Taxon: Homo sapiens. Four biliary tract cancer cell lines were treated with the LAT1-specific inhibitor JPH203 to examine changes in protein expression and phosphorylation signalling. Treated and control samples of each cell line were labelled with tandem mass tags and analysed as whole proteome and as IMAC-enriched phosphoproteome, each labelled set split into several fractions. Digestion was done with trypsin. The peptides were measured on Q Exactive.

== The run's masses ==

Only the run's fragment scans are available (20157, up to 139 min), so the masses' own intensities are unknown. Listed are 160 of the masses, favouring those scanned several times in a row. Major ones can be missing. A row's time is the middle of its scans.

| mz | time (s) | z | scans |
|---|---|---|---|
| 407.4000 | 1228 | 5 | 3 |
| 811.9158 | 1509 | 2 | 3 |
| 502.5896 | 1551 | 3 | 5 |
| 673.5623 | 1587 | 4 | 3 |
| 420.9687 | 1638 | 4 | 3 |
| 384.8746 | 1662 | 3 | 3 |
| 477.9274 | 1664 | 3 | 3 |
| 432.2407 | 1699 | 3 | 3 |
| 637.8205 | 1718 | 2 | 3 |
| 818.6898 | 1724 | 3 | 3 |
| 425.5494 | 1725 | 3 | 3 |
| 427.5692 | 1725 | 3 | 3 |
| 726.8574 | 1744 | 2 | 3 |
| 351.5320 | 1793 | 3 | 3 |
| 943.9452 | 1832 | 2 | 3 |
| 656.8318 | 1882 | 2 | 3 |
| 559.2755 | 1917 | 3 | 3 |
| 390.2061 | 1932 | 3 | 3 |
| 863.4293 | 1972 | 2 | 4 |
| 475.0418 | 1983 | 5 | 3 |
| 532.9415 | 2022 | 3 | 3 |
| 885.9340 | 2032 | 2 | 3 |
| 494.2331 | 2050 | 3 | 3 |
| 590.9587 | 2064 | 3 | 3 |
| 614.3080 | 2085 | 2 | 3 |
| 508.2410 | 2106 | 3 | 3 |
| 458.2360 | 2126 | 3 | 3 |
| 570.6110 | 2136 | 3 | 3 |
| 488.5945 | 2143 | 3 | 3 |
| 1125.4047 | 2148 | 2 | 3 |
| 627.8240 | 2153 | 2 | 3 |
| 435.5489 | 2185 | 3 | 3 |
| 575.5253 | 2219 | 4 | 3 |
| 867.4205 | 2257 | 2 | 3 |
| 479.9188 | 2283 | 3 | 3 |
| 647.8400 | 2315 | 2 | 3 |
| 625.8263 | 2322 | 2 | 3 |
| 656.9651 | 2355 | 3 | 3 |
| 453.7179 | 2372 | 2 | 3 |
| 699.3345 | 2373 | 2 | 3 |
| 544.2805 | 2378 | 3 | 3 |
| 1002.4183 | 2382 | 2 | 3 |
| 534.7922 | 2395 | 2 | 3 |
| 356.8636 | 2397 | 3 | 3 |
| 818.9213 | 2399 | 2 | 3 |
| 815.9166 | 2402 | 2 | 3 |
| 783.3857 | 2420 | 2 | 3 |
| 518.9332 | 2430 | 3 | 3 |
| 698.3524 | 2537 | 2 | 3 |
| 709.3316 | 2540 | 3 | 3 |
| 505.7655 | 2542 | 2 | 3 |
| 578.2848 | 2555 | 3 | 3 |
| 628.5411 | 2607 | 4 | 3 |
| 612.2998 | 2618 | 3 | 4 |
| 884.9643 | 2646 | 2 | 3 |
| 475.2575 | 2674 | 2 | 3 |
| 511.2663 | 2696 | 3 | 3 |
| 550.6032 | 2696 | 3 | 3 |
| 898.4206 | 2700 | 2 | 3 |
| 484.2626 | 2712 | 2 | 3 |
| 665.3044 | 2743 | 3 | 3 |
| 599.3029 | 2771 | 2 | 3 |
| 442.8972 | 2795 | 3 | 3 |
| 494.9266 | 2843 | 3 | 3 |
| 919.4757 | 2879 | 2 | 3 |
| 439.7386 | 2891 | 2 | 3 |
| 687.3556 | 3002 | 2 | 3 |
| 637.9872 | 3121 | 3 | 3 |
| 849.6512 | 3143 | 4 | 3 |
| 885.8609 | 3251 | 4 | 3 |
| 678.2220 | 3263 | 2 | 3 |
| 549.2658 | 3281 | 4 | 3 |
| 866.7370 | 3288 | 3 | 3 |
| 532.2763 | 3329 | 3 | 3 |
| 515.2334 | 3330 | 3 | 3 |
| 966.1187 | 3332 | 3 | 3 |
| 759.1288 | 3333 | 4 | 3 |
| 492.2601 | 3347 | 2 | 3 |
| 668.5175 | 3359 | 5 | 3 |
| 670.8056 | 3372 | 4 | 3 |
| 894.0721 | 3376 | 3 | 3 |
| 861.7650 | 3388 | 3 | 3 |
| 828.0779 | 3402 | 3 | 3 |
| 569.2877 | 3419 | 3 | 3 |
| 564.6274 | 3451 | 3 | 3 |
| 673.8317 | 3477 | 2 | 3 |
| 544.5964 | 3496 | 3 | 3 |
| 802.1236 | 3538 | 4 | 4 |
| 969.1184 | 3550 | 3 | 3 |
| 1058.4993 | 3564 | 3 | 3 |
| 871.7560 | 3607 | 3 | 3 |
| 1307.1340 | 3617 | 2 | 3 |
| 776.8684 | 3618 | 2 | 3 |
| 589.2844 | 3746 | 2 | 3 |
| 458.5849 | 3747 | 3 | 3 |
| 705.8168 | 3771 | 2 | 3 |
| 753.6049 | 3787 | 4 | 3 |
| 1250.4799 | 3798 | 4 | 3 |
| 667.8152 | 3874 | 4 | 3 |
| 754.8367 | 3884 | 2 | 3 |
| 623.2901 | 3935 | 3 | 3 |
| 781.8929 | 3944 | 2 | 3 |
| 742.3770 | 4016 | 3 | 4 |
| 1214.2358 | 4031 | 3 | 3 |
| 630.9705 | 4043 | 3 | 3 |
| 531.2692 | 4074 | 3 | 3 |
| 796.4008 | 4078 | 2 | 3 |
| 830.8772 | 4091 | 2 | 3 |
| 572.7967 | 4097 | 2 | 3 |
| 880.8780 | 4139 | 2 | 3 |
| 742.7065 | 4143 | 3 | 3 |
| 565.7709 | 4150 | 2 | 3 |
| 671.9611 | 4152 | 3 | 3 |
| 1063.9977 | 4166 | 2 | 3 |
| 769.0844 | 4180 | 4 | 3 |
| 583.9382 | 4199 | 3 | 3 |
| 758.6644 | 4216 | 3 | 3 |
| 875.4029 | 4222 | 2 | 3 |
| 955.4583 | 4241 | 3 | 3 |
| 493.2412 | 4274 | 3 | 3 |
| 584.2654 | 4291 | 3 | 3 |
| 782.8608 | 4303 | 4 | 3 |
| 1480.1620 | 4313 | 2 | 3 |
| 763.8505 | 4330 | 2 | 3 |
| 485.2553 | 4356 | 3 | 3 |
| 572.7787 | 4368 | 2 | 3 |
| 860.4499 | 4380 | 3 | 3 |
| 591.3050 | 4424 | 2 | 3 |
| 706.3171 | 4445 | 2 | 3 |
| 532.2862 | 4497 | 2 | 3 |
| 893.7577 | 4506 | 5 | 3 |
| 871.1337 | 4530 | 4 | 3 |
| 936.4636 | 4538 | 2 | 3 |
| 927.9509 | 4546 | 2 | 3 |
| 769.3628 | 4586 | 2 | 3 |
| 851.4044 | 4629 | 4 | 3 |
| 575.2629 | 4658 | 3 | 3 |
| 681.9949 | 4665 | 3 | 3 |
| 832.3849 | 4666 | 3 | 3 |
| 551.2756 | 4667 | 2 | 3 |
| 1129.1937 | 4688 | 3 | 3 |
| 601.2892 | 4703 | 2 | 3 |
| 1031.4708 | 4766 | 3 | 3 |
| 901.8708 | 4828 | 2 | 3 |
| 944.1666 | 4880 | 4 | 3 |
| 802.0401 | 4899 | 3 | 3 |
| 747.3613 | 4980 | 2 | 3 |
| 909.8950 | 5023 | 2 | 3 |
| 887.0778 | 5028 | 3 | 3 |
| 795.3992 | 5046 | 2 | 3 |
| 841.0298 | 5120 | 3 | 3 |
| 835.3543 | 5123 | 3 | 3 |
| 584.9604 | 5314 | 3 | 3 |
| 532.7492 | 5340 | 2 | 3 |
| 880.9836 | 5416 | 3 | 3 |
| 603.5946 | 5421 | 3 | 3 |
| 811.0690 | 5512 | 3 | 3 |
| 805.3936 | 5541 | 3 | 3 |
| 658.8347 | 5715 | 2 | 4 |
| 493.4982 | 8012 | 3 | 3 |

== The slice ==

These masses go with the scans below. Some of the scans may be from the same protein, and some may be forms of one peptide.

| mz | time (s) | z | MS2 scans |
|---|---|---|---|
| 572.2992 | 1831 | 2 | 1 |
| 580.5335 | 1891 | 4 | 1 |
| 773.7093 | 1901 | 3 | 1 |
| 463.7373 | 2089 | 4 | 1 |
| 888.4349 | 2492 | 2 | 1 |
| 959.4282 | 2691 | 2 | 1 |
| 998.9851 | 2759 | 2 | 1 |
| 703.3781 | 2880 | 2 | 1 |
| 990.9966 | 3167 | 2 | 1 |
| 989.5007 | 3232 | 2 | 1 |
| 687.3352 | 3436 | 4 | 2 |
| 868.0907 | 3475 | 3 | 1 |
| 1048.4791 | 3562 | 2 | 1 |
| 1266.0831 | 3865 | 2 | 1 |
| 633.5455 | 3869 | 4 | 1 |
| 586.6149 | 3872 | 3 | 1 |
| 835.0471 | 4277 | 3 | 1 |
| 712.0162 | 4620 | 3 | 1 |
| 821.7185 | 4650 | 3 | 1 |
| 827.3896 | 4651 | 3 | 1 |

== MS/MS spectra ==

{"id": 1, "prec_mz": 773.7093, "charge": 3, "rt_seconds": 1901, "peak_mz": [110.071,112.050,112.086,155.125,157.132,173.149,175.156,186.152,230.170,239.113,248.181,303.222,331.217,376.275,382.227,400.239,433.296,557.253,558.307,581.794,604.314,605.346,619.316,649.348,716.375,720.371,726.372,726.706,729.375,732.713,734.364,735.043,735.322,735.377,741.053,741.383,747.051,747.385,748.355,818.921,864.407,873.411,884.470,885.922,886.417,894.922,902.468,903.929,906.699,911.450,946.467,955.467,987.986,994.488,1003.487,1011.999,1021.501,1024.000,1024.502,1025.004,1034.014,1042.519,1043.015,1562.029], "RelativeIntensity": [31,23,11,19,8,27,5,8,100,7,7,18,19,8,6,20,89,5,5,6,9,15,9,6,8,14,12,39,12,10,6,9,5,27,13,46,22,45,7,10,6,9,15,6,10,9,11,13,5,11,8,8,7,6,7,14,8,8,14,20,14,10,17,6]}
Ions assigned: y1 376.275, y2 433.296, y4 605.346, y7 902.468, b1 331.217, b4 604.314, y7-H2O 884.470, b2-H2O 400.239, b15-H3PO4++ 894.922, a1 303.222, p-H3PO4+++ 741.053, H immonium 110.071, R-NH3 immonium 112.086, whole tag 230.170
Candidate sequences:
1. [TMT6plex]-TSGET[Phospho]THTHREPAGDGK[TMT6plex]	45%
2. [TMT6plex]-TSGETT[Phospho]HTHREPAGDGK[TMT6plex]	25%
3. [TMT6plex]-TSGETTHT[Phospho]HREPAGDGK[TMT6plex]	10%
4. [TMT6plex]-TS[Phospho]GETTHTHREPAGDGK[TMT6plex]	5%

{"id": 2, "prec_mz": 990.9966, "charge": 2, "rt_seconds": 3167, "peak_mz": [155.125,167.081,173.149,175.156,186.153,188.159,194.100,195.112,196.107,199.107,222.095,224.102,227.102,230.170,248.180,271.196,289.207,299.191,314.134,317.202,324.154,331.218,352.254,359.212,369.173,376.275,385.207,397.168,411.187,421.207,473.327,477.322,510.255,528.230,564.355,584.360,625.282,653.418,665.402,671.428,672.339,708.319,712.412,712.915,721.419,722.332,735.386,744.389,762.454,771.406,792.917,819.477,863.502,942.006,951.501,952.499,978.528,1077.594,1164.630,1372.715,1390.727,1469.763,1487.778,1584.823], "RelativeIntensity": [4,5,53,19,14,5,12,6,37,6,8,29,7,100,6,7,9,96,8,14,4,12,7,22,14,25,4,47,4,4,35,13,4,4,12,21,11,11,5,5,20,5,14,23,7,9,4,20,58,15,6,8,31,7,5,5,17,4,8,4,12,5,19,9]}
Ions assigned: y1 376.275, y2 477.322, y3 564.355, y4 665.402, y5 762.454, y6 863.502, y7 978.528, y8 1077.594, y9 1164.630, y11 1390.727, y12 1487.778, y12++ 744.389, y13 1584.823, y13++ 792.917, b1 397.168, y11-H2O 1372.715, y12-H2O 1469.763, y12-H2O++ 735.386, a1 369.173, p-H3PO4++ 942.006, internal-PES 314.134, internal-PPE 324.154, internal-PPES 411.187, internal-PPPE 421.207, internal-PPESV 510.255, internal-PESVD 528.230, internal-PPESVD 625.282, whole tag 230.170
Candidate sequences:
1. [TMT6plex]-S[Phospho]PPPESVDTPTSTK[TMT6plex]	99%

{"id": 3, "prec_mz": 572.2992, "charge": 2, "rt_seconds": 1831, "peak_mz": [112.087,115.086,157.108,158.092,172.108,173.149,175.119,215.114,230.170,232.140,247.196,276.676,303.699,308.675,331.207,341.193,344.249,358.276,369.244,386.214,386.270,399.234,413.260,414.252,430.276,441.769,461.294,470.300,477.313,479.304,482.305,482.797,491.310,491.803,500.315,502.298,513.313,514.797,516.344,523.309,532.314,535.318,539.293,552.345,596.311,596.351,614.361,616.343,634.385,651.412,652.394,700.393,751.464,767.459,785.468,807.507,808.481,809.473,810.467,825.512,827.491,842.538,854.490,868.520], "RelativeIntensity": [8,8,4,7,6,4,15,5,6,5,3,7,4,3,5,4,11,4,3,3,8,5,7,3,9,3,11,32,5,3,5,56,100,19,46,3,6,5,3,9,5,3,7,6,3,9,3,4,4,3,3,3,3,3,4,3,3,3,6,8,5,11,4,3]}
Ions assigned: y1 175.119, y2 232.140, y3 331.207, y4 430.276, b1 386.270, y1-H2O 157.108, y1-NH3 158.092, y2-NH3 215.114, y5-H3PO4 513.313, b3-H3PO4 616.343, a1 358.276, p-H3PO4++ 523.309, R-NH3 immonium 112.087, whole tag 230.170
Candidate sequences:
1. [TMT6plex]-RM[Oxidation]T[Phospho]VVGR	90%

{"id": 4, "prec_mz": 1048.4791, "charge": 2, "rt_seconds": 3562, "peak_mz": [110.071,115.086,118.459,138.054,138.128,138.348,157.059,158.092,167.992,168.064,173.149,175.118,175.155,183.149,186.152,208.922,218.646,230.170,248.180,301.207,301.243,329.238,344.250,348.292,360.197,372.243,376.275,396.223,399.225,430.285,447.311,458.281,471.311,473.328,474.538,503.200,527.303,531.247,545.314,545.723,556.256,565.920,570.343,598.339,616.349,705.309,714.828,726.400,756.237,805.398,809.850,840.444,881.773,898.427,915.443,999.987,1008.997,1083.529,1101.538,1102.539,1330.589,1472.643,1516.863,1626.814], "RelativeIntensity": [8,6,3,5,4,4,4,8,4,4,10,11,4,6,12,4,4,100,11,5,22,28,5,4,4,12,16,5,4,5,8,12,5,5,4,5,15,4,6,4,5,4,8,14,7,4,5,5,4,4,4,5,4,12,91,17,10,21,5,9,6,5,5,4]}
Ions assigned: y1 175.118, y4 360.197, y8 705.309, y10 915.443, b1 329.238, b2 458.281, y1-NH3 158.092, y5-NH3 503.200, b3-H3PO4 527.303, b4-H3PO4 598.339, b6-H3PO4 726.400, b8-H3PO4 840.444, b11-H3PO4 1083.529, a1 301.243, a2 430.285, internal-PLGGA 396.223, internal-PLGGAC[Carbamidomethyl] 556.256, whole tag 230.170
Candidate sequences:
1. [TMT6plex]-VES[Phospho]AAGGGAGDPLGGAC[Carbamidomethyl]AGGR	99%

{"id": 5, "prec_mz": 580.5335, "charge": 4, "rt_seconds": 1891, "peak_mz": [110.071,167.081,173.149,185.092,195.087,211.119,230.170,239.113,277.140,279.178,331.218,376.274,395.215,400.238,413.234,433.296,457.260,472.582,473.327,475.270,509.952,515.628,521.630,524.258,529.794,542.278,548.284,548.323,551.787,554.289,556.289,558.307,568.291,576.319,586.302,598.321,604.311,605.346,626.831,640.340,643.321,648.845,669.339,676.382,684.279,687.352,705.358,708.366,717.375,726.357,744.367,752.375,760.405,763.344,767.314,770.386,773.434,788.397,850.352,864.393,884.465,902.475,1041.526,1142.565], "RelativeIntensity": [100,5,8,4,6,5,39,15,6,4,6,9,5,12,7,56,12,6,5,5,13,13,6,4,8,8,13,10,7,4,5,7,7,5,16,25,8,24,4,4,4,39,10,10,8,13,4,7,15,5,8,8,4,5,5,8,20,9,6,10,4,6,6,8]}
Ions assigned: y1 376.274, y2 433.296, y3 548.323, y4 605.346, y5 676.382, y6 773.434, y7 902.475, y8++ 529.794, y9++ 598.321, y10++ 648.845, y11++ 717.375, b1 331.218, b4 684.279, y7-H2O 884.465, y11-H2O++ 708.366, b2-H3PO4 400.238, b3-H3PO4 457.260, b4-H3PO4 586.302, b5-H3PO4 687.352, b5-H2O 767.314, b6-H3PO4 788.397, internal-TH-CO 211.119, internal-TH 239.113, internal-THR 395.215, internal-THRE 524.258, H immonium 110.071, whole tag 230.170
Candidate sequences:
1. [TMT6plex]-TS[Phospho]GETTHTHREPAGDGK[TMT6plex]	90%

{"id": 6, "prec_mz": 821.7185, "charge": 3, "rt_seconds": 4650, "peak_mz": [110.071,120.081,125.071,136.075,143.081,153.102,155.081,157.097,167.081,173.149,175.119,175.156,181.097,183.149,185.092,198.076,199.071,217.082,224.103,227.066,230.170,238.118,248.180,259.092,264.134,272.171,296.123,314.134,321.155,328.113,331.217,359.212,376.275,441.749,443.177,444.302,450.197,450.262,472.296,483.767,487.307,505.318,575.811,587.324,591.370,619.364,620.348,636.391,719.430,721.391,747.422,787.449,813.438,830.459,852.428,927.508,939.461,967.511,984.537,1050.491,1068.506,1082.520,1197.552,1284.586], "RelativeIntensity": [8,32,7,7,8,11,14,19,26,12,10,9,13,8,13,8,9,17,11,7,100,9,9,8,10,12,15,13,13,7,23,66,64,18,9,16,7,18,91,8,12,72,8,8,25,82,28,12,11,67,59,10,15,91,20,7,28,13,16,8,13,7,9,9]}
Ions assigned: y1 376.275, y2 505.318, y3 620.348, y4 721.391, y5 852.428, y6 939.461, y7 1068.506, y8 1197.552, y9 1284.586, b1 359.212, b2 472.296, b3 619.364, b4 747.422, b7 1082.520, y2-H2O 487.307, y7-H2O 1050.491, b5-H3PO4 830.459, b6-H3PO4 927.508, b7-H3PO4 984.537, a1 331.217, a2 444.302, a3 591.370, a4 719.430, internal-PG 155.081, internal-PS-CO 157.097, internal-PS-H2O 167.081, internal-PS 185.092, internal-SE-H2O 199.071, internal-SE 217.082, internal-EE 259.092, internal-PSE-H2O 296.123, internal-PSE 314.134, internal-PSEE 443.177, F immonium 120.081, whole tag 230.170
Candidate sequences:
1. [TMT6plex]-ELFQT[Phospho]PGPSEESMTDEK[TMT6plex]	99%

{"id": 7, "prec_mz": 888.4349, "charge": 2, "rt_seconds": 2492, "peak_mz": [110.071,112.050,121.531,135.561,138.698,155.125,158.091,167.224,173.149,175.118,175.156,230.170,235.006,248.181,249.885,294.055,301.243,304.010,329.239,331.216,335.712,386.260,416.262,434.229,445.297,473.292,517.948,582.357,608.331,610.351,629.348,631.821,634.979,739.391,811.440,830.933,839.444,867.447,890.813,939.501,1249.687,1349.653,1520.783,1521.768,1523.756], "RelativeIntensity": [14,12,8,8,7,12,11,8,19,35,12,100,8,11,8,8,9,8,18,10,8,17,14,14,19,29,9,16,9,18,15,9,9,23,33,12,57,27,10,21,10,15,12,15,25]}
Ions assigned: y1 175.118, y3 416.262, b1 329.239, b2 386.260, b3 473.292, b4 610.351, b5 739.391, b6 867.447, y1-NH3 158.091, y8-H3PO4 811.440, y9-H3PO4 939.501, y13-H3PO4 1349.653, b11-H3PO4++ 631.821, a1 301.243, a3 445.297, a4 582.357, p-H3PO4++ 839.444, H immonium 110.071, whole tag 230.170
Candidate sequences:
1. [TMT6plex]-VGSHEQPSGAT[Phospho]LQR	60%
2. [TMT6plex]-VGSHEQPS[Phospho]GATLQR	40%

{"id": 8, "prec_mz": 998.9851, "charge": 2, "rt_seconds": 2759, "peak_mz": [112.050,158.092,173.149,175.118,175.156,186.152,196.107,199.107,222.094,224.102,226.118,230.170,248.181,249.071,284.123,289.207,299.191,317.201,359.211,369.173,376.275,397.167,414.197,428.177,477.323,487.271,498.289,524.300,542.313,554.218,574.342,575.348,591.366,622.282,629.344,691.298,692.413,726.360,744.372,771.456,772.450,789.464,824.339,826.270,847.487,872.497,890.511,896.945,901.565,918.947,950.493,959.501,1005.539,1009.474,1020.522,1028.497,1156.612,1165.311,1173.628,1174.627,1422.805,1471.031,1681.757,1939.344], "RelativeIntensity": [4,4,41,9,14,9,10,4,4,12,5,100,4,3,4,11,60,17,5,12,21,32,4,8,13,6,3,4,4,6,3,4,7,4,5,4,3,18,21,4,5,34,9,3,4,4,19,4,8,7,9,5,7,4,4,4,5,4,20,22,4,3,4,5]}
Ions assigned: y1 376.275, y2 477.323, y3 591.366, y4 692.413, y5 789.464, y6 890.511, y7 1005.539, y9 1173.628, b1 397.167, b3 622.282, b5 824.339, y3-NH3 574.342, y5-H2O 771.456, y6-H2O 872.497, y9-NH3 1156.612, b3-H3PO4 524.300, b4-H2O 691.298, b5-H3PO4 726.360, b8-H3PO4 1009.474, a1 369.173, internal-DPA 284.123, internal-TPTN 414.197, internal-PQSD 428.177, whole tag 230.170, y9 iso1 1174.627
Candidate sequences:
1. [TMT6plex]-S[Phospho]PQSDPADTPTNTK[TMT6plex]	98%

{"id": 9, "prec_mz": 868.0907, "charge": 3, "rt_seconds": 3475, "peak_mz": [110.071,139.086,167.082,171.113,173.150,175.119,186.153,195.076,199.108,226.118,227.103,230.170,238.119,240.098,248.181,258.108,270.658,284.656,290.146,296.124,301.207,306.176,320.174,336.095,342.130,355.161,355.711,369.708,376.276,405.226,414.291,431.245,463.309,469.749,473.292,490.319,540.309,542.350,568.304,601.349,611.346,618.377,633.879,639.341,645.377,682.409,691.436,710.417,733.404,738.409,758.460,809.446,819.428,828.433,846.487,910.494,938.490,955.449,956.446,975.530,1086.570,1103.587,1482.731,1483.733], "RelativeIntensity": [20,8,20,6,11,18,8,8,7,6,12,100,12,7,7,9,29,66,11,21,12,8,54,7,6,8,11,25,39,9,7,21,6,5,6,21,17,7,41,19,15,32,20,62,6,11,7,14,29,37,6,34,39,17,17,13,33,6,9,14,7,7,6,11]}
Ions assigned: y1 376.276, y2 490.319, y3 618.377, y4 733.404, y5 846.487, y6 975.530, y7 1103.587, b3 431.245, b4 568.304, b4++ 284.656, b5 639.341, b5++ 320.174, b6 738.409, b6++ 369.708, b7 809.446, b7++ 405.226, b8 938.490, b8++ 469.749, y2-NH3 473.292, y3-NH3 601.349, y7-NH3 1086.570, a4 540.309, a5 611.346, a6 710.417, a8 910.494, internal-AV 171.113, internal-EP-CO 199.108, internal-EP 227.103, internal-EQ-H2O 240.098, internal-EQ 258.108, internal-PAS[Phospho] 336.095, internal-PEQ 355.161, H immonium 110.071, whole tag 230.170
Candidate sequences:
1. [TMT6plex]-GSGHAVAEPAS[Phospho]PEQELDQNK[TMT6plex]	99%

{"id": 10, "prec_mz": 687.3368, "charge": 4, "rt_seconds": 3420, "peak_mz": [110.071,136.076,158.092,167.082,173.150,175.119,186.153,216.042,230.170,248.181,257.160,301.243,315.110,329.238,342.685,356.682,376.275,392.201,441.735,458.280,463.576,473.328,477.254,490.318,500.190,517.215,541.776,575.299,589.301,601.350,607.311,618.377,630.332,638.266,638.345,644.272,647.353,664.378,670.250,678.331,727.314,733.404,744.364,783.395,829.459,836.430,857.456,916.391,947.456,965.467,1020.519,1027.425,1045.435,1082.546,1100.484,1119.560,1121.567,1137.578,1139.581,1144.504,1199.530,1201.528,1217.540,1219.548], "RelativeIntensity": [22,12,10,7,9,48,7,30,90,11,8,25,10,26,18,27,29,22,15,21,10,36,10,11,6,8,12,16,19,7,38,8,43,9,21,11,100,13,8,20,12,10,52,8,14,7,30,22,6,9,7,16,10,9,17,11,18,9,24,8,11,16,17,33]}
Against scan 9, this peptide measures about 144.07 Da heavier. Shared peaks include scan 9's y1, y2, y3 and y4. Shifted by that mass, divided by the ion's charge: that scan's b3 to 575.299 (b5 here), b4++ to 356.682 (b6++ here), b5 to 783.395 (b7 here), b5++ to 392.201 (b7++ here), b6++ to 441.735 (b8++ here).
Ions assigned: y1 376.275, y2 490.318, y3 618.377, y4 733.404, b5 575.299, b6++ 356.682, b7 783.395, b7++ 392.201, b8++ 441.735, b9++ 477.254, b10 1082.546, b10++ 541.776, y3-NH3 601.350, y5-NH3 829.459, H immonium 110.071, whole tag 230.170
Candidate sequences:
1. [TMT6plex]-SGGSGHAVAEPAS[Phospho]PEQELDQNK[TMT6plex]	90%

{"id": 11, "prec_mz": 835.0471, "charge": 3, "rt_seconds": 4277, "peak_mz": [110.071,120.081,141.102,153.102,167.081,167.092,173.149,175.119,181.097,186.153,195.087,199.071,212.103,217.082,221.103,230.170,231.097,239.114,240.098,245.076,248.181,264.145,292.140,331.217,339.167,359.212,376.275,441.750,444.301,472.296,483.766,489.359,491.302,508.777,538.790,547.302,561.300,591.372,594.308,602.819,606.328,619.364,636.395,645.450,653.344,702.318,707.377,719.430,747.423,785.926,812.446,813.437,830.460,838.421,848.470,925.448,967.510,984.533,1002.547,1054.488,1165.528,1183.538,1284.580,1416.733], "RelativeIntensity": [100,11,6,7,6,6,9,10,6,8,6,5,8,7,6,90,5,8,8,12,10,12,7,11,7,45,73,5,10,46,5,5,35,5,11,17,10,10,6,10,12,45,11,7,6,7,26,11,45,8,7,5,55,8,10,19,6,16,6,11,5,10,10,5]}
Ions assigned: y1 376.275, y2 491.302, y3 606.328, y4 707.377, y5 838.421, y6 925.448, y7 1054.488, y8 1183.538, b1 359.212, b2 472.296, b3 619.364, b4 747.423, b5 848.470, b7 1002.547, y8-H2O 1165.528, y10-H3PO4++ 702.318, b5-H2O 830.460, b7-H2O 984.533, b8-H2O++ 561.300, a1 331.217, a2 444.301, a3 591.372, a4 719.430, internal-GH-CO 167.092, internal-GH 195.087, internal-ES-H2O 199.071, internal-ES 217.082, internal-PGH 292.140, H immonium 110.071, F immonium 120.081, whole tag 230.170
Candidate sequences:
1. [TMT6plex]-ELFQTPGHT[Phospho]EESMTDDK[TMT6plex]	60%
2. [TMT6plex]-ELFQT[Phospho]PGHTEESMTDDK[TMT6plex]	40%

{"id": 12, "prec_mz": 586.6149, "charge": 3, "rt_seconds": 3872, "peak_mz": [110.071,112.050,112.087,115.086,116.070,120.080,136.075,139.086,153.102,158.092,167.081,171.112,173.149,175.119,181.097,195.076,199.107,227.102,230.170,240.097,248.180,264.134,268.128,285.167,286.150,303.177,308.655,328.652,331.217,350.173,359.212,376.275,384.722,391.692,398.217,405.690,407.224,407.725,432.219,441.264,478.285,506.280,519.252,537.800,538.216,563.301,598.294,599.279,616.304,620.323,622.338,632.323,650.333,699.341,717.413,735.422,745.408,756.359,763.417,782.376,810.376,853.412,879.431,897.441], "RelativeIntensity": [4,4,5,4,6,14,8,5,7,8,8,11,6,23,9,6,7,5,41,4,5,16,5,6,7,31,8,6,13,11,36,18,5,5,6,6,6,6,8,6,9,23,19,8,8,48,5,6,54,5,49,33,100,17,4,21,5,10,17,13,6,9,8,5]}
Ions assigned: y1 175.119, y2 303.177, y3 432.219, y4 519.252, y5 616.304, y5++ 308.655, b1 359.212, b2 506.280, b3 563.301, b4 650.333, b5 763.417, y1-NH3 158.092, y2-H2O 285.167, y2-NH3 286.150, y5-H2O 598.294, y5-NH3 599.279, y6-H3PO4 699.341, y6-H3PO4++ 350.173, y8-H3PO4 897.441, b4-H2O 632.323, b5-H2O 745.408, a1 331.217, a2 478.285, a4 622.338, a5 735.422, internal-PT-CO 171.112, internal-PT-H2O 181.097, internal-PT 199.107, R-NH3 immonium 112.087, F immonium 120.080, whole tag 230.170
Candidate sequences:
1. [TMT6plex]-EFGSLPTT[Phospho]PSEQR	98%

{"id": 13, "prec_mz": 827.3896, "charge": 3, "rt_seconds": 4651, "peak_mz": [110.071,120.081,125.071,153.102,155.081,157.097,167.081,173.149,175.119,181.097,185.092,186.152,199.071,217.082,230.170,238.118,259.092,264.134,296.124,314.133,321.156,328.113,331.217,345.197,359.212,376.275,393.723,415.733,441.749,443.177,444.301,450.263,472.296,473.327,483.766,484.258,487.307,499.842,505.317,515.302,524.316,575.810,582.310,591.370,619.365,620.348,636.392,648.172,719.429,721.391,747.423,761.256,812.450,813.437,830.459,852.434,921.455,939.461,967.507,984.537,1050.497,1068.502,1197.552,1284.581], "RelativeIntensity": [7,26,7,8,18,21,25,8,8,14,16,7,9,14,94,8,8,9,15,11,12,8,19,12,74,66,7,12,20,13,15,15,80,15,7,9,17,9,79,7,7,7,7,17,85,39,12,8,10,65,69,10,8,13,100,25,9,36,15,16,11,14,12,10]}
Ions assigned: y1 376.275, y2 505.317, y3 620.348, y4 721.391, y5 852.434, y6 939.461, y7 1068.502, y8 1197.552, b1 359.212, b2 472.296, b3 619.365, b4 747.423, y2-H2O 487.307, y6-H2O 921.455, y7-H2O 1050.497, b5-H2O 830.459, a1 331.217, a2 444.301, a3 591.370, a4 719.429, internal-GP 155.081, internal-ES-H2O 199.071, internal-ES 217.082, internal-EE 259.092, F immonium 120.081, whole tag 230.170
Candidate sequences:
1. [TMT6plex]-ELFQTP[Oxidation]GPS[Phospho]EESMTDEK[TMT6plex] via the M+1 peak	45%
2. [TMT6plex]-ELFQTPGP[Oxidation]S[Phospho]EESMTDEK[TMT6plex] via the M+1 peak	45%
3. [TMT6plex]-ELFQT[Phospho]PGPSEESM[Oxidation]TDEK[TMT6plex] via the M+1 peak	5%

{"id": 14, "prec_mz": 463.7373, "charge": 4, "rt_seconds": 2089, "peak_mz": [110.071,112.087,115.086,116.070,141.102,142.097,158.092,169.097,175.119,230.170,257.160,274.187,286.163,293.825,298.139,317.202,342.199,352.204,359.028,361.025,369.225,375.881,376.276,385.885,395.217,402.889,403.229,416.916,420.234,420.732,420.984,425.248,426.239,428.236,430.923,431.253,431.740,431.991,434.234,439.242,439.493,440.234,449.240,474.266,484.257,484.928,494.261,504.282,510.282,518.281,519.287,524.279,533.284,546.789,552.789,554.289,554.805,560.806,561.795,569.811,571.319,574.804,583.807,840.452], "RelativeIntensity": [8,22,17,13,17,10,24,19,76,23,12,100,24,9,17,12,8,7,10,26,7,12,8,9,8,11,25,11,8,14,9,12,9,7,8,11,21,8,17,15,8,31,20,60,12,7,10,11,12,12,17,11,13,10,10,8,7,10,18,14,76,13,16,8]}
Ions assigned: y1 175.119, y2 274.187, y3 403.229, y4 474.266, y5 571.319, y5++ 286.163, y8 840.452, y8++ 420.732, b1 317.202, y1-NH3 158.092, y2-NH3 257.160, y5-NH3 554.289, p-H3PO4++++ 439.242, internal-PA-CO 141.102, internal-PA 169.097, internal-PAE 298.139, R-NH3 immonium 112.087, whole tag 230.170, p-H3PO4++++ iso1 439.493
Candidate sequences:
1. [TMT6plex]-SS[Phospho]SERRPATPAEVR	55%
2. [TMT6plex]-SSS[Phospho]ERRPATPAEVR	25%
3. [TMT6plex]-S[Phospho]SSERRPATPAEVR	10%
4. [TMT6plex]-SSSERRPAT[Phospho]PAEVR	5%

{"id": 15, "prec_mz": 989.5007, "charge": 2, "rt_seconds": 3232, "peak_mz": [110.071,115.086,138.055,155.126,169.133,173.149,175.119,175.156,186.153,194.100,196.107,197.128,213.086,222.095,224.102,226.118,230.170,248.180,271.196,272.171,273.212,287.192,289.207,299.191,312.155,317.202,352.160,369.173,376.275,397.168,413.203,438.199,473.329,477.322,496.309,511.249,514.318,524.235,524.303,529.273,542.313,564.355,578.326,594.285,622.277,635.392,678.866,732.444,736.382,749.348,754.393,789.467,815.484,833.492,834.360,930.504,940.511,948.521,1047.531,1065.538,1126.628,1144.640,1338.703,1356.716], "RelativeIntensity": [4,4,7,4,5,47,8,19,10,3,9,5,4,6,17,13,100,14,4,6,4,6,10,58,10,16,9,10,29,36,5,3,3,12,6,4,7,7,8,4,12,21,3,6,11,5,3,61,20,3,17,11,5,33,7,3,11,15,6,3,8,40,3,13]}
Ions assigned: y1 376.275, y2 477.322, y3 564.355, y4 635.392, y5 732.444, y6 833.492, y7 948.521, y9 1144.640, y11 1356.716, y11++ 678.866, b1 397.168, b3 622.277, b5 834.360, y6-H2O 815.484, y7-H2O 930.504, y9-H2O 1126.628, y11-H2O 1338.703, b5-H3PO4 736.382, b8-H3PO4 1047.531, a1 369.173, a3 594.285, p-H3PO4++ 940.511, internal-PV-CO 169.133, internal-PV 197.128, internal-PD 213.086, internal-PQ 226.118, internal-DPV 312.155, internal-PVDT 413.203, internal-PQPD 438.199, internal-PDPVD 524.235, whole tag 230.170
Candidate sequences:
1. [TMT6plex]-S[Phospho]PQPDPVDTPASTK[TMT6plex]	99%

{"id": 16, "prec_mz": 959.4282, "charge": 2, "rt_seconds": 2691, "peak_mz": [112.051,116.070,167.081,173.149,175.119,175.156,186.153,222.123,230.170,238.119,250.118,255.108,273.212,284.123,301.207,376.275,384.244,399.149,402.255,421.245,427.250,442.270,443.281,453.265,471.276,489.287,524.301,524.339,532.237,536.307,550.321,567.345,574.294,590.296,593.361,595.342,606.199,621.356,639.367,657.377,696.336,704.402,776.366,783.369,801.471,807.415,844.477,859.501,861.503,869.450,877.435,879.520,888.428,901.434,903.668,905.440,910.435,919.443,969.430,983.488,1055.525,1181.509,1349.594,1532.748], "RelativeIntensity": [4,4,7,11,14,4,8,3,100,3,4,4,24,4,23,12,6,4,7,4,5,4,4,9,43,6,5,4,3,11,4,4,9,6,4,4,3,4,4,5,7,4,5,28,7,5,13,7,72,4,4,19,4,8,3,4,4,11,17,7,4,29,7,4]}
Ions assigned: y1 376.275, y2 536.307, y3 696.336, y4 783.369, y6 969.430, y8 1181.509, y10 1349.594, b1 301.207, b2 402.255, b2-H2O 384.244, b3-H3PO4 471.276, b5-H3PO4 639.367, a1 273.212, p-H3PO4++ 910.435, internal-APD 284.123, internal-PDAD 399.149, whole tag 230.170
Candidate sequences:
1. [TMT6plex]-ATS[Phospho]PAPDADSC[Carbamidomethyl]C[Carbamidomethyl]K[TMT6plex]	99%

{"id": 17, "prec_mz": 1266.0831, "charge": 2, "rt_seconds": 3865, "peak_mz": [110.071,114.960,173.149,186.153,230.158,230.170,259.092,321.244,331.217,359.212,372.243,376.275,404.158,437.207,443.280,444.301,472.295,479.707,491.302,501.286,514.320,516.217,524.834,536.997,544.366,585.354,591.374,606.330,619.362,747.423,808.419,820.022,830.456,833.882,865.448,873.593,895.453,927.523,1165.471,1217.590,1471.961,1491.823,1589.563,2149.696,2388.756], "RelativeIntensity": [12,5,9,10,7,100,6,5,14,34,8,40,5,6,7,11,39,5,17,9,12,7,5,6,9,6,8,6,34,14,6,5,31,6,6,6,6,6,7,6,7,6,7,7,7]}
Ions assigned: y1 376.275, y2 491.302, y3 606.330, y5 808.419, y6 895.453, b1 359.212, b2 472.295, b3 619.362, b4 747.423, b5-H3PO4 830.456, a1 331.217, a2 444.301, a3 591.374, internal-EE 259.092, H immonium 110.071, whole tag 230.170
Candidate sequences:
1. [TMT6plex]-ELFQT[Phospho]PDHTEESTTDDK[TMT6plex]	85%
2. [TMT6plex]-ELFQTPDHT[Phospho]EESTTDDK[TMT6plex]	10%

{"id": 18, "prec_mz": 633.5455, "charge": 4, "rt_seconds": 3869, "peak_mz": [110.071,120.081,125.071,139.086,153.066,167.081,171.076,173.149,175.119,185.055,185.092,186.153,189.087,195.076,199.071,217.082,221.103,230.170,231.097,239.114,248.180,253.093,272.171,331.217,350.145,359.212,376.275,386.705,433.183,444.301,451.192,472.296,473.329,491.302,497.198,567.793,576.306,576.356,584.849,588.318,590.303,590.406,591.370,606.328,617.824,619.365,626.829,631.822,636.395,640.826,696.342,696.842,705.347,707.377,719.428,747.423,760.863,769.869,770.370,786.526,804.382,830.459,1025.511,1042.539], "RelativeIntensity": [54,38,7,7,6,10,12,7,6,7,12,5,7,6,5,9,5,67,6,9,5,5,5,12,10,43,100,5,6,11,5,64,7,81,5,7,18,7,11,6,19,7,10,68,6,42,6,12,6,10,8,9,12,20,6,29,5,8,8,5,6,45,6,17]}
Same neutral mass as scan 17, in a different charge state and at about the same time. Recurring here: that scan's b1, b2, b3, b4, y1, y2 and y3.
Ions assigned: y1 376.275, y2 491.302, y3 606.328, y4 707.377, b1 359.212, b2 472.296, b3 619.365, b4 747.423, y3-H2O 588.318, b5-H3PO4 830.459, b7-H3PO4 1042.539, b8-H3PO4++ 590.303, b9-H3PO4++ 640.826, b10-H3PO4++ 705.347, b11-H3PO4++ 769.869, a1 331.217, a2 444.301, a3 591.370, a4 719.428, internal-ST-H2O 171.076, internal-ST 189.087, internal-ES-H2O 199.071, internal-ES 217.082, internal-HT-H2O 221.103, internal-TE 231.097, internal-HT 239.114, internal-DH 253.093, internal-PDH 350.145, internal-PDHT 451.192, internal-HTEE 497.198, H immonium 110.071, F immonium 120.081, whole tag 230.170, b11-H3PO4++ iso1 770.370
Candidate sequences:
1. [TMT6plex]-ELFQT[Phospho]PDHTEESTTDDK[TMT6plex]	99%

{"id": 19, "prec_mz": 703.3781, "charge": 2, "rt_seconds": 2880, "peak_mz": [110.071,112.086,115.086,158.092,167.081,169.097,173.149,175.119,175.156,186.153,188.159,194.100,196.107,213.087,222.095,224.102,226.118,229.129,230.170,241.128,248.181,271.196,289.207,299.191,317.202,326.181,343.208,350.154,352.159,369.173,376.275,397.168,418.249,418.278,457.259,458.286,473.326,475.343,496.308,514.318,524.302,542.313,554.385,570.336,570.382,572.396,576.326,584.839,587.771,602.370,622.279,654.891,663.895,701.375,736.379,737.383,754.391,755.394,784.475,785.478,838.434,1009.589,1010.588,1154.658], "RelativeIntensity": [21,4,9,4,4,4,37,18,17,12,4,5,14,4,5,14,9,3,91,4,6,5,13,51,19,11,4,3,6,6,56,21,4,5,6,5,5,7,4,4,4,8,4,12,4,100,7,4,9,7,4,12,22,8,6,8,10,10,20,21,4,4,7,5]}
Ions assigned: y1 376.275, y2 475.343, y3 572.396, y5 784.475, y7 1009.589, b1 397.168, b3 622.279, y3-H2O 554.385, b3-H3PO4 524.302, b5-H3PO4 736.379, a1 369.173, whole tag 230.170
Candidate sequences:
1. [TMT6plex]-S[Phospho]PQPDPVK[TMT6plex]	99%

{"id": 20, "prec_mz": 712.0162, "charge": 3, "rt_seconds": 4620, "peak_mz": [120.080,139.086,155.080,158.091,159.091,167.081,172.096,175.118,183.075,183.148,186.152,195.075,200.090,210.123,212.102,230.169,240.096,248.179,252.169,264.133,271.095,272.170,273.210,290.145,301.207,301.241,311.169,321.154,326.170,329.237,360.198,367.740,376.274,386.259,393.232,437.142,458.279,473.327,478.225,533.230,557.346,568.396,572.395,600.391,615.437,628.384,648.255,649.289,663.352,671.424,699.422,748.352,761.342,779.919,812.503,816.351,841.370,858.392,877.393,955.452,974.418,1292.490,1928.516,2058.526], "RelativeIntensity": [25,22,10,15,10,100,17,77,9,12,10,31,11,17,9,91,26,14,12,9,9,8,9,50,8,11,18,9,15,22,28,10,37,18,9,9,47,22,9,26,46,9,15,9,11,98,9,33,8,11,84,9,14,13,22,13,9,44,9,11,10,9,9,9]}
Ions assigned: none made
Candidate sequences: no peptide assigned

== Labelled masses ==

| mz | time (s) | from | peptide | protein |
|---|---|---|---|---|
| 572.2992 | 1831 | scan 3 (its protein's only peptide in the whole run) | [TMT6plex]-RM[Oxidation]T[Phospho]VVGR | FAF2 (rests on one peptide) |
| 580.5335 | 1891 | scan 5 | [TMT6plex]-TS[Phospho]GETTHTHREPAGDGK[TMT6plex] | MKI67 |
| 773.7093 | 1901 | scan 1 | [TMT6plex]-TSGET[Phospho]THTHREPAGDGK[TMT6plex] (site uncertain) | MKI67 |
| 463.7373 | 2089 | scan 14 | [TMT6plex]-SS[Phospho]SERRPATPAEVR (site uncertain) | SHB |
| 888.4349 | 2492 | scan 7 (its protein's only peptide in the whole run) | [TMT6plex]-VGSHEQPSGAT[Phospho]LQR (site uncertain) | MTSS2 (rests on one peptide) |
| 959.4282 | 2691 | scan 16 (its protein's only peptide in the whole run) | [TMT6plex]-ATS[Phospho]PAPDADSC[Carbamidomethyl]C[Carbamidomethyl]K[TMT6plex] | KDF1 (or a close relative) (rests on one peptide) |
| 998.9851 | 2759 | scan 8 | [TMT6plex]-S[Phospho]PQSDPADTPTNTK[TMT6plex] | MKI67 |
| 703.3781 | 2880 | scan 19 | [TMT6plex]-S[Phospho]PQPDPVK[TMT6plex] | MKI67 |
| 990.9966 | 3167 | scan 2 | [TMT6plex]-S[Phospho]PPPESVDTPTSTK[TMT6plex] | MKI67 |
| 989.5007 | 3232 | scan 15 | [TMT6plex]-S[Phospho]PQPDPVDTPASTK[TMT6plex] | MKI67 |
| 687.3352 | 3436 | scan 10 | [TMT6plex]-SGGSGHAVAEPAS[Phospho]PEQELDQNK[TMT6plex] | MKI67 |
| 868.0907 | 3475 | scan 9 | [TMT6plex]-GSGHAVAEPAS[Phospho]PEQELDQNK[TMT6plex] | MKI67 |
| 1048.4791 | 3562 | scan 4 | [TMT6plex]-VES[Phospho]AAGGGAGDPLGGAC[Carbamidomethyl]AGGR | SHB |
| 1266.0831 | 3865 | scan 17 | [TMT6plex]-ELFQT[Phospho]PDHTEESTTDDK[TMT6plex] (site uncertain) | MKI67 |
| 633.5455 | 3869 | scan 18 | [TMT6plex]-ELFQT[Phospho]PDHTEESTTDDK[TMT6plex] | MKI67 |
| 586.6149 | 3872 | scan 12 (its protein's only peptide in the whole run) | [TMT6plex]-EFGSLPTT[Phospho]PSEQR | STX7 (rests on one peptide) |
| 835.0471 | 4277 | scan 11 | [TMT6plex]-ELFQTPGHT[Phospho]EESMTDDK[TMT6plex] (site uncertain) | MKI67 |
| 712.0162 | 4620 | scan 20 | unassigned | - |
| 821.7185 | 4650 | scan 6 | [TMT6plex]-ELFQT[Phospho]PGPSEESMTDEK[TMT6plex] | MKI67 |
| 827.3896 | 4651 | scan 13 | [TMT6plex]-ELFQTP[Oxidation]GPS[Phospho]EESMTDEK[TMT6plex] via the M+1 peak (site uncertain) | MKI67 |

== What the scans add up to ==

- Scans 1, 2, 5, 6, 8, 9, 10, 11, 13, 15, 17, 18 and 19: 10 peptides of Proliferation marker protein Ki-67 (MKI67, P46013). These scans cover residues 296-317, 1047-1063, 1107-1123, 1131-1144, 1861-1874, 1959-1975, 1983-1990, 2081-2097 and 2344-2357 of its 3256 residues.
- Scans 4 and 14: 2 peptides of SH2 domain-containing adapter protein B (SHB, Q15464). These scans cover residues 164-177 and 188-208 of its 509 residues.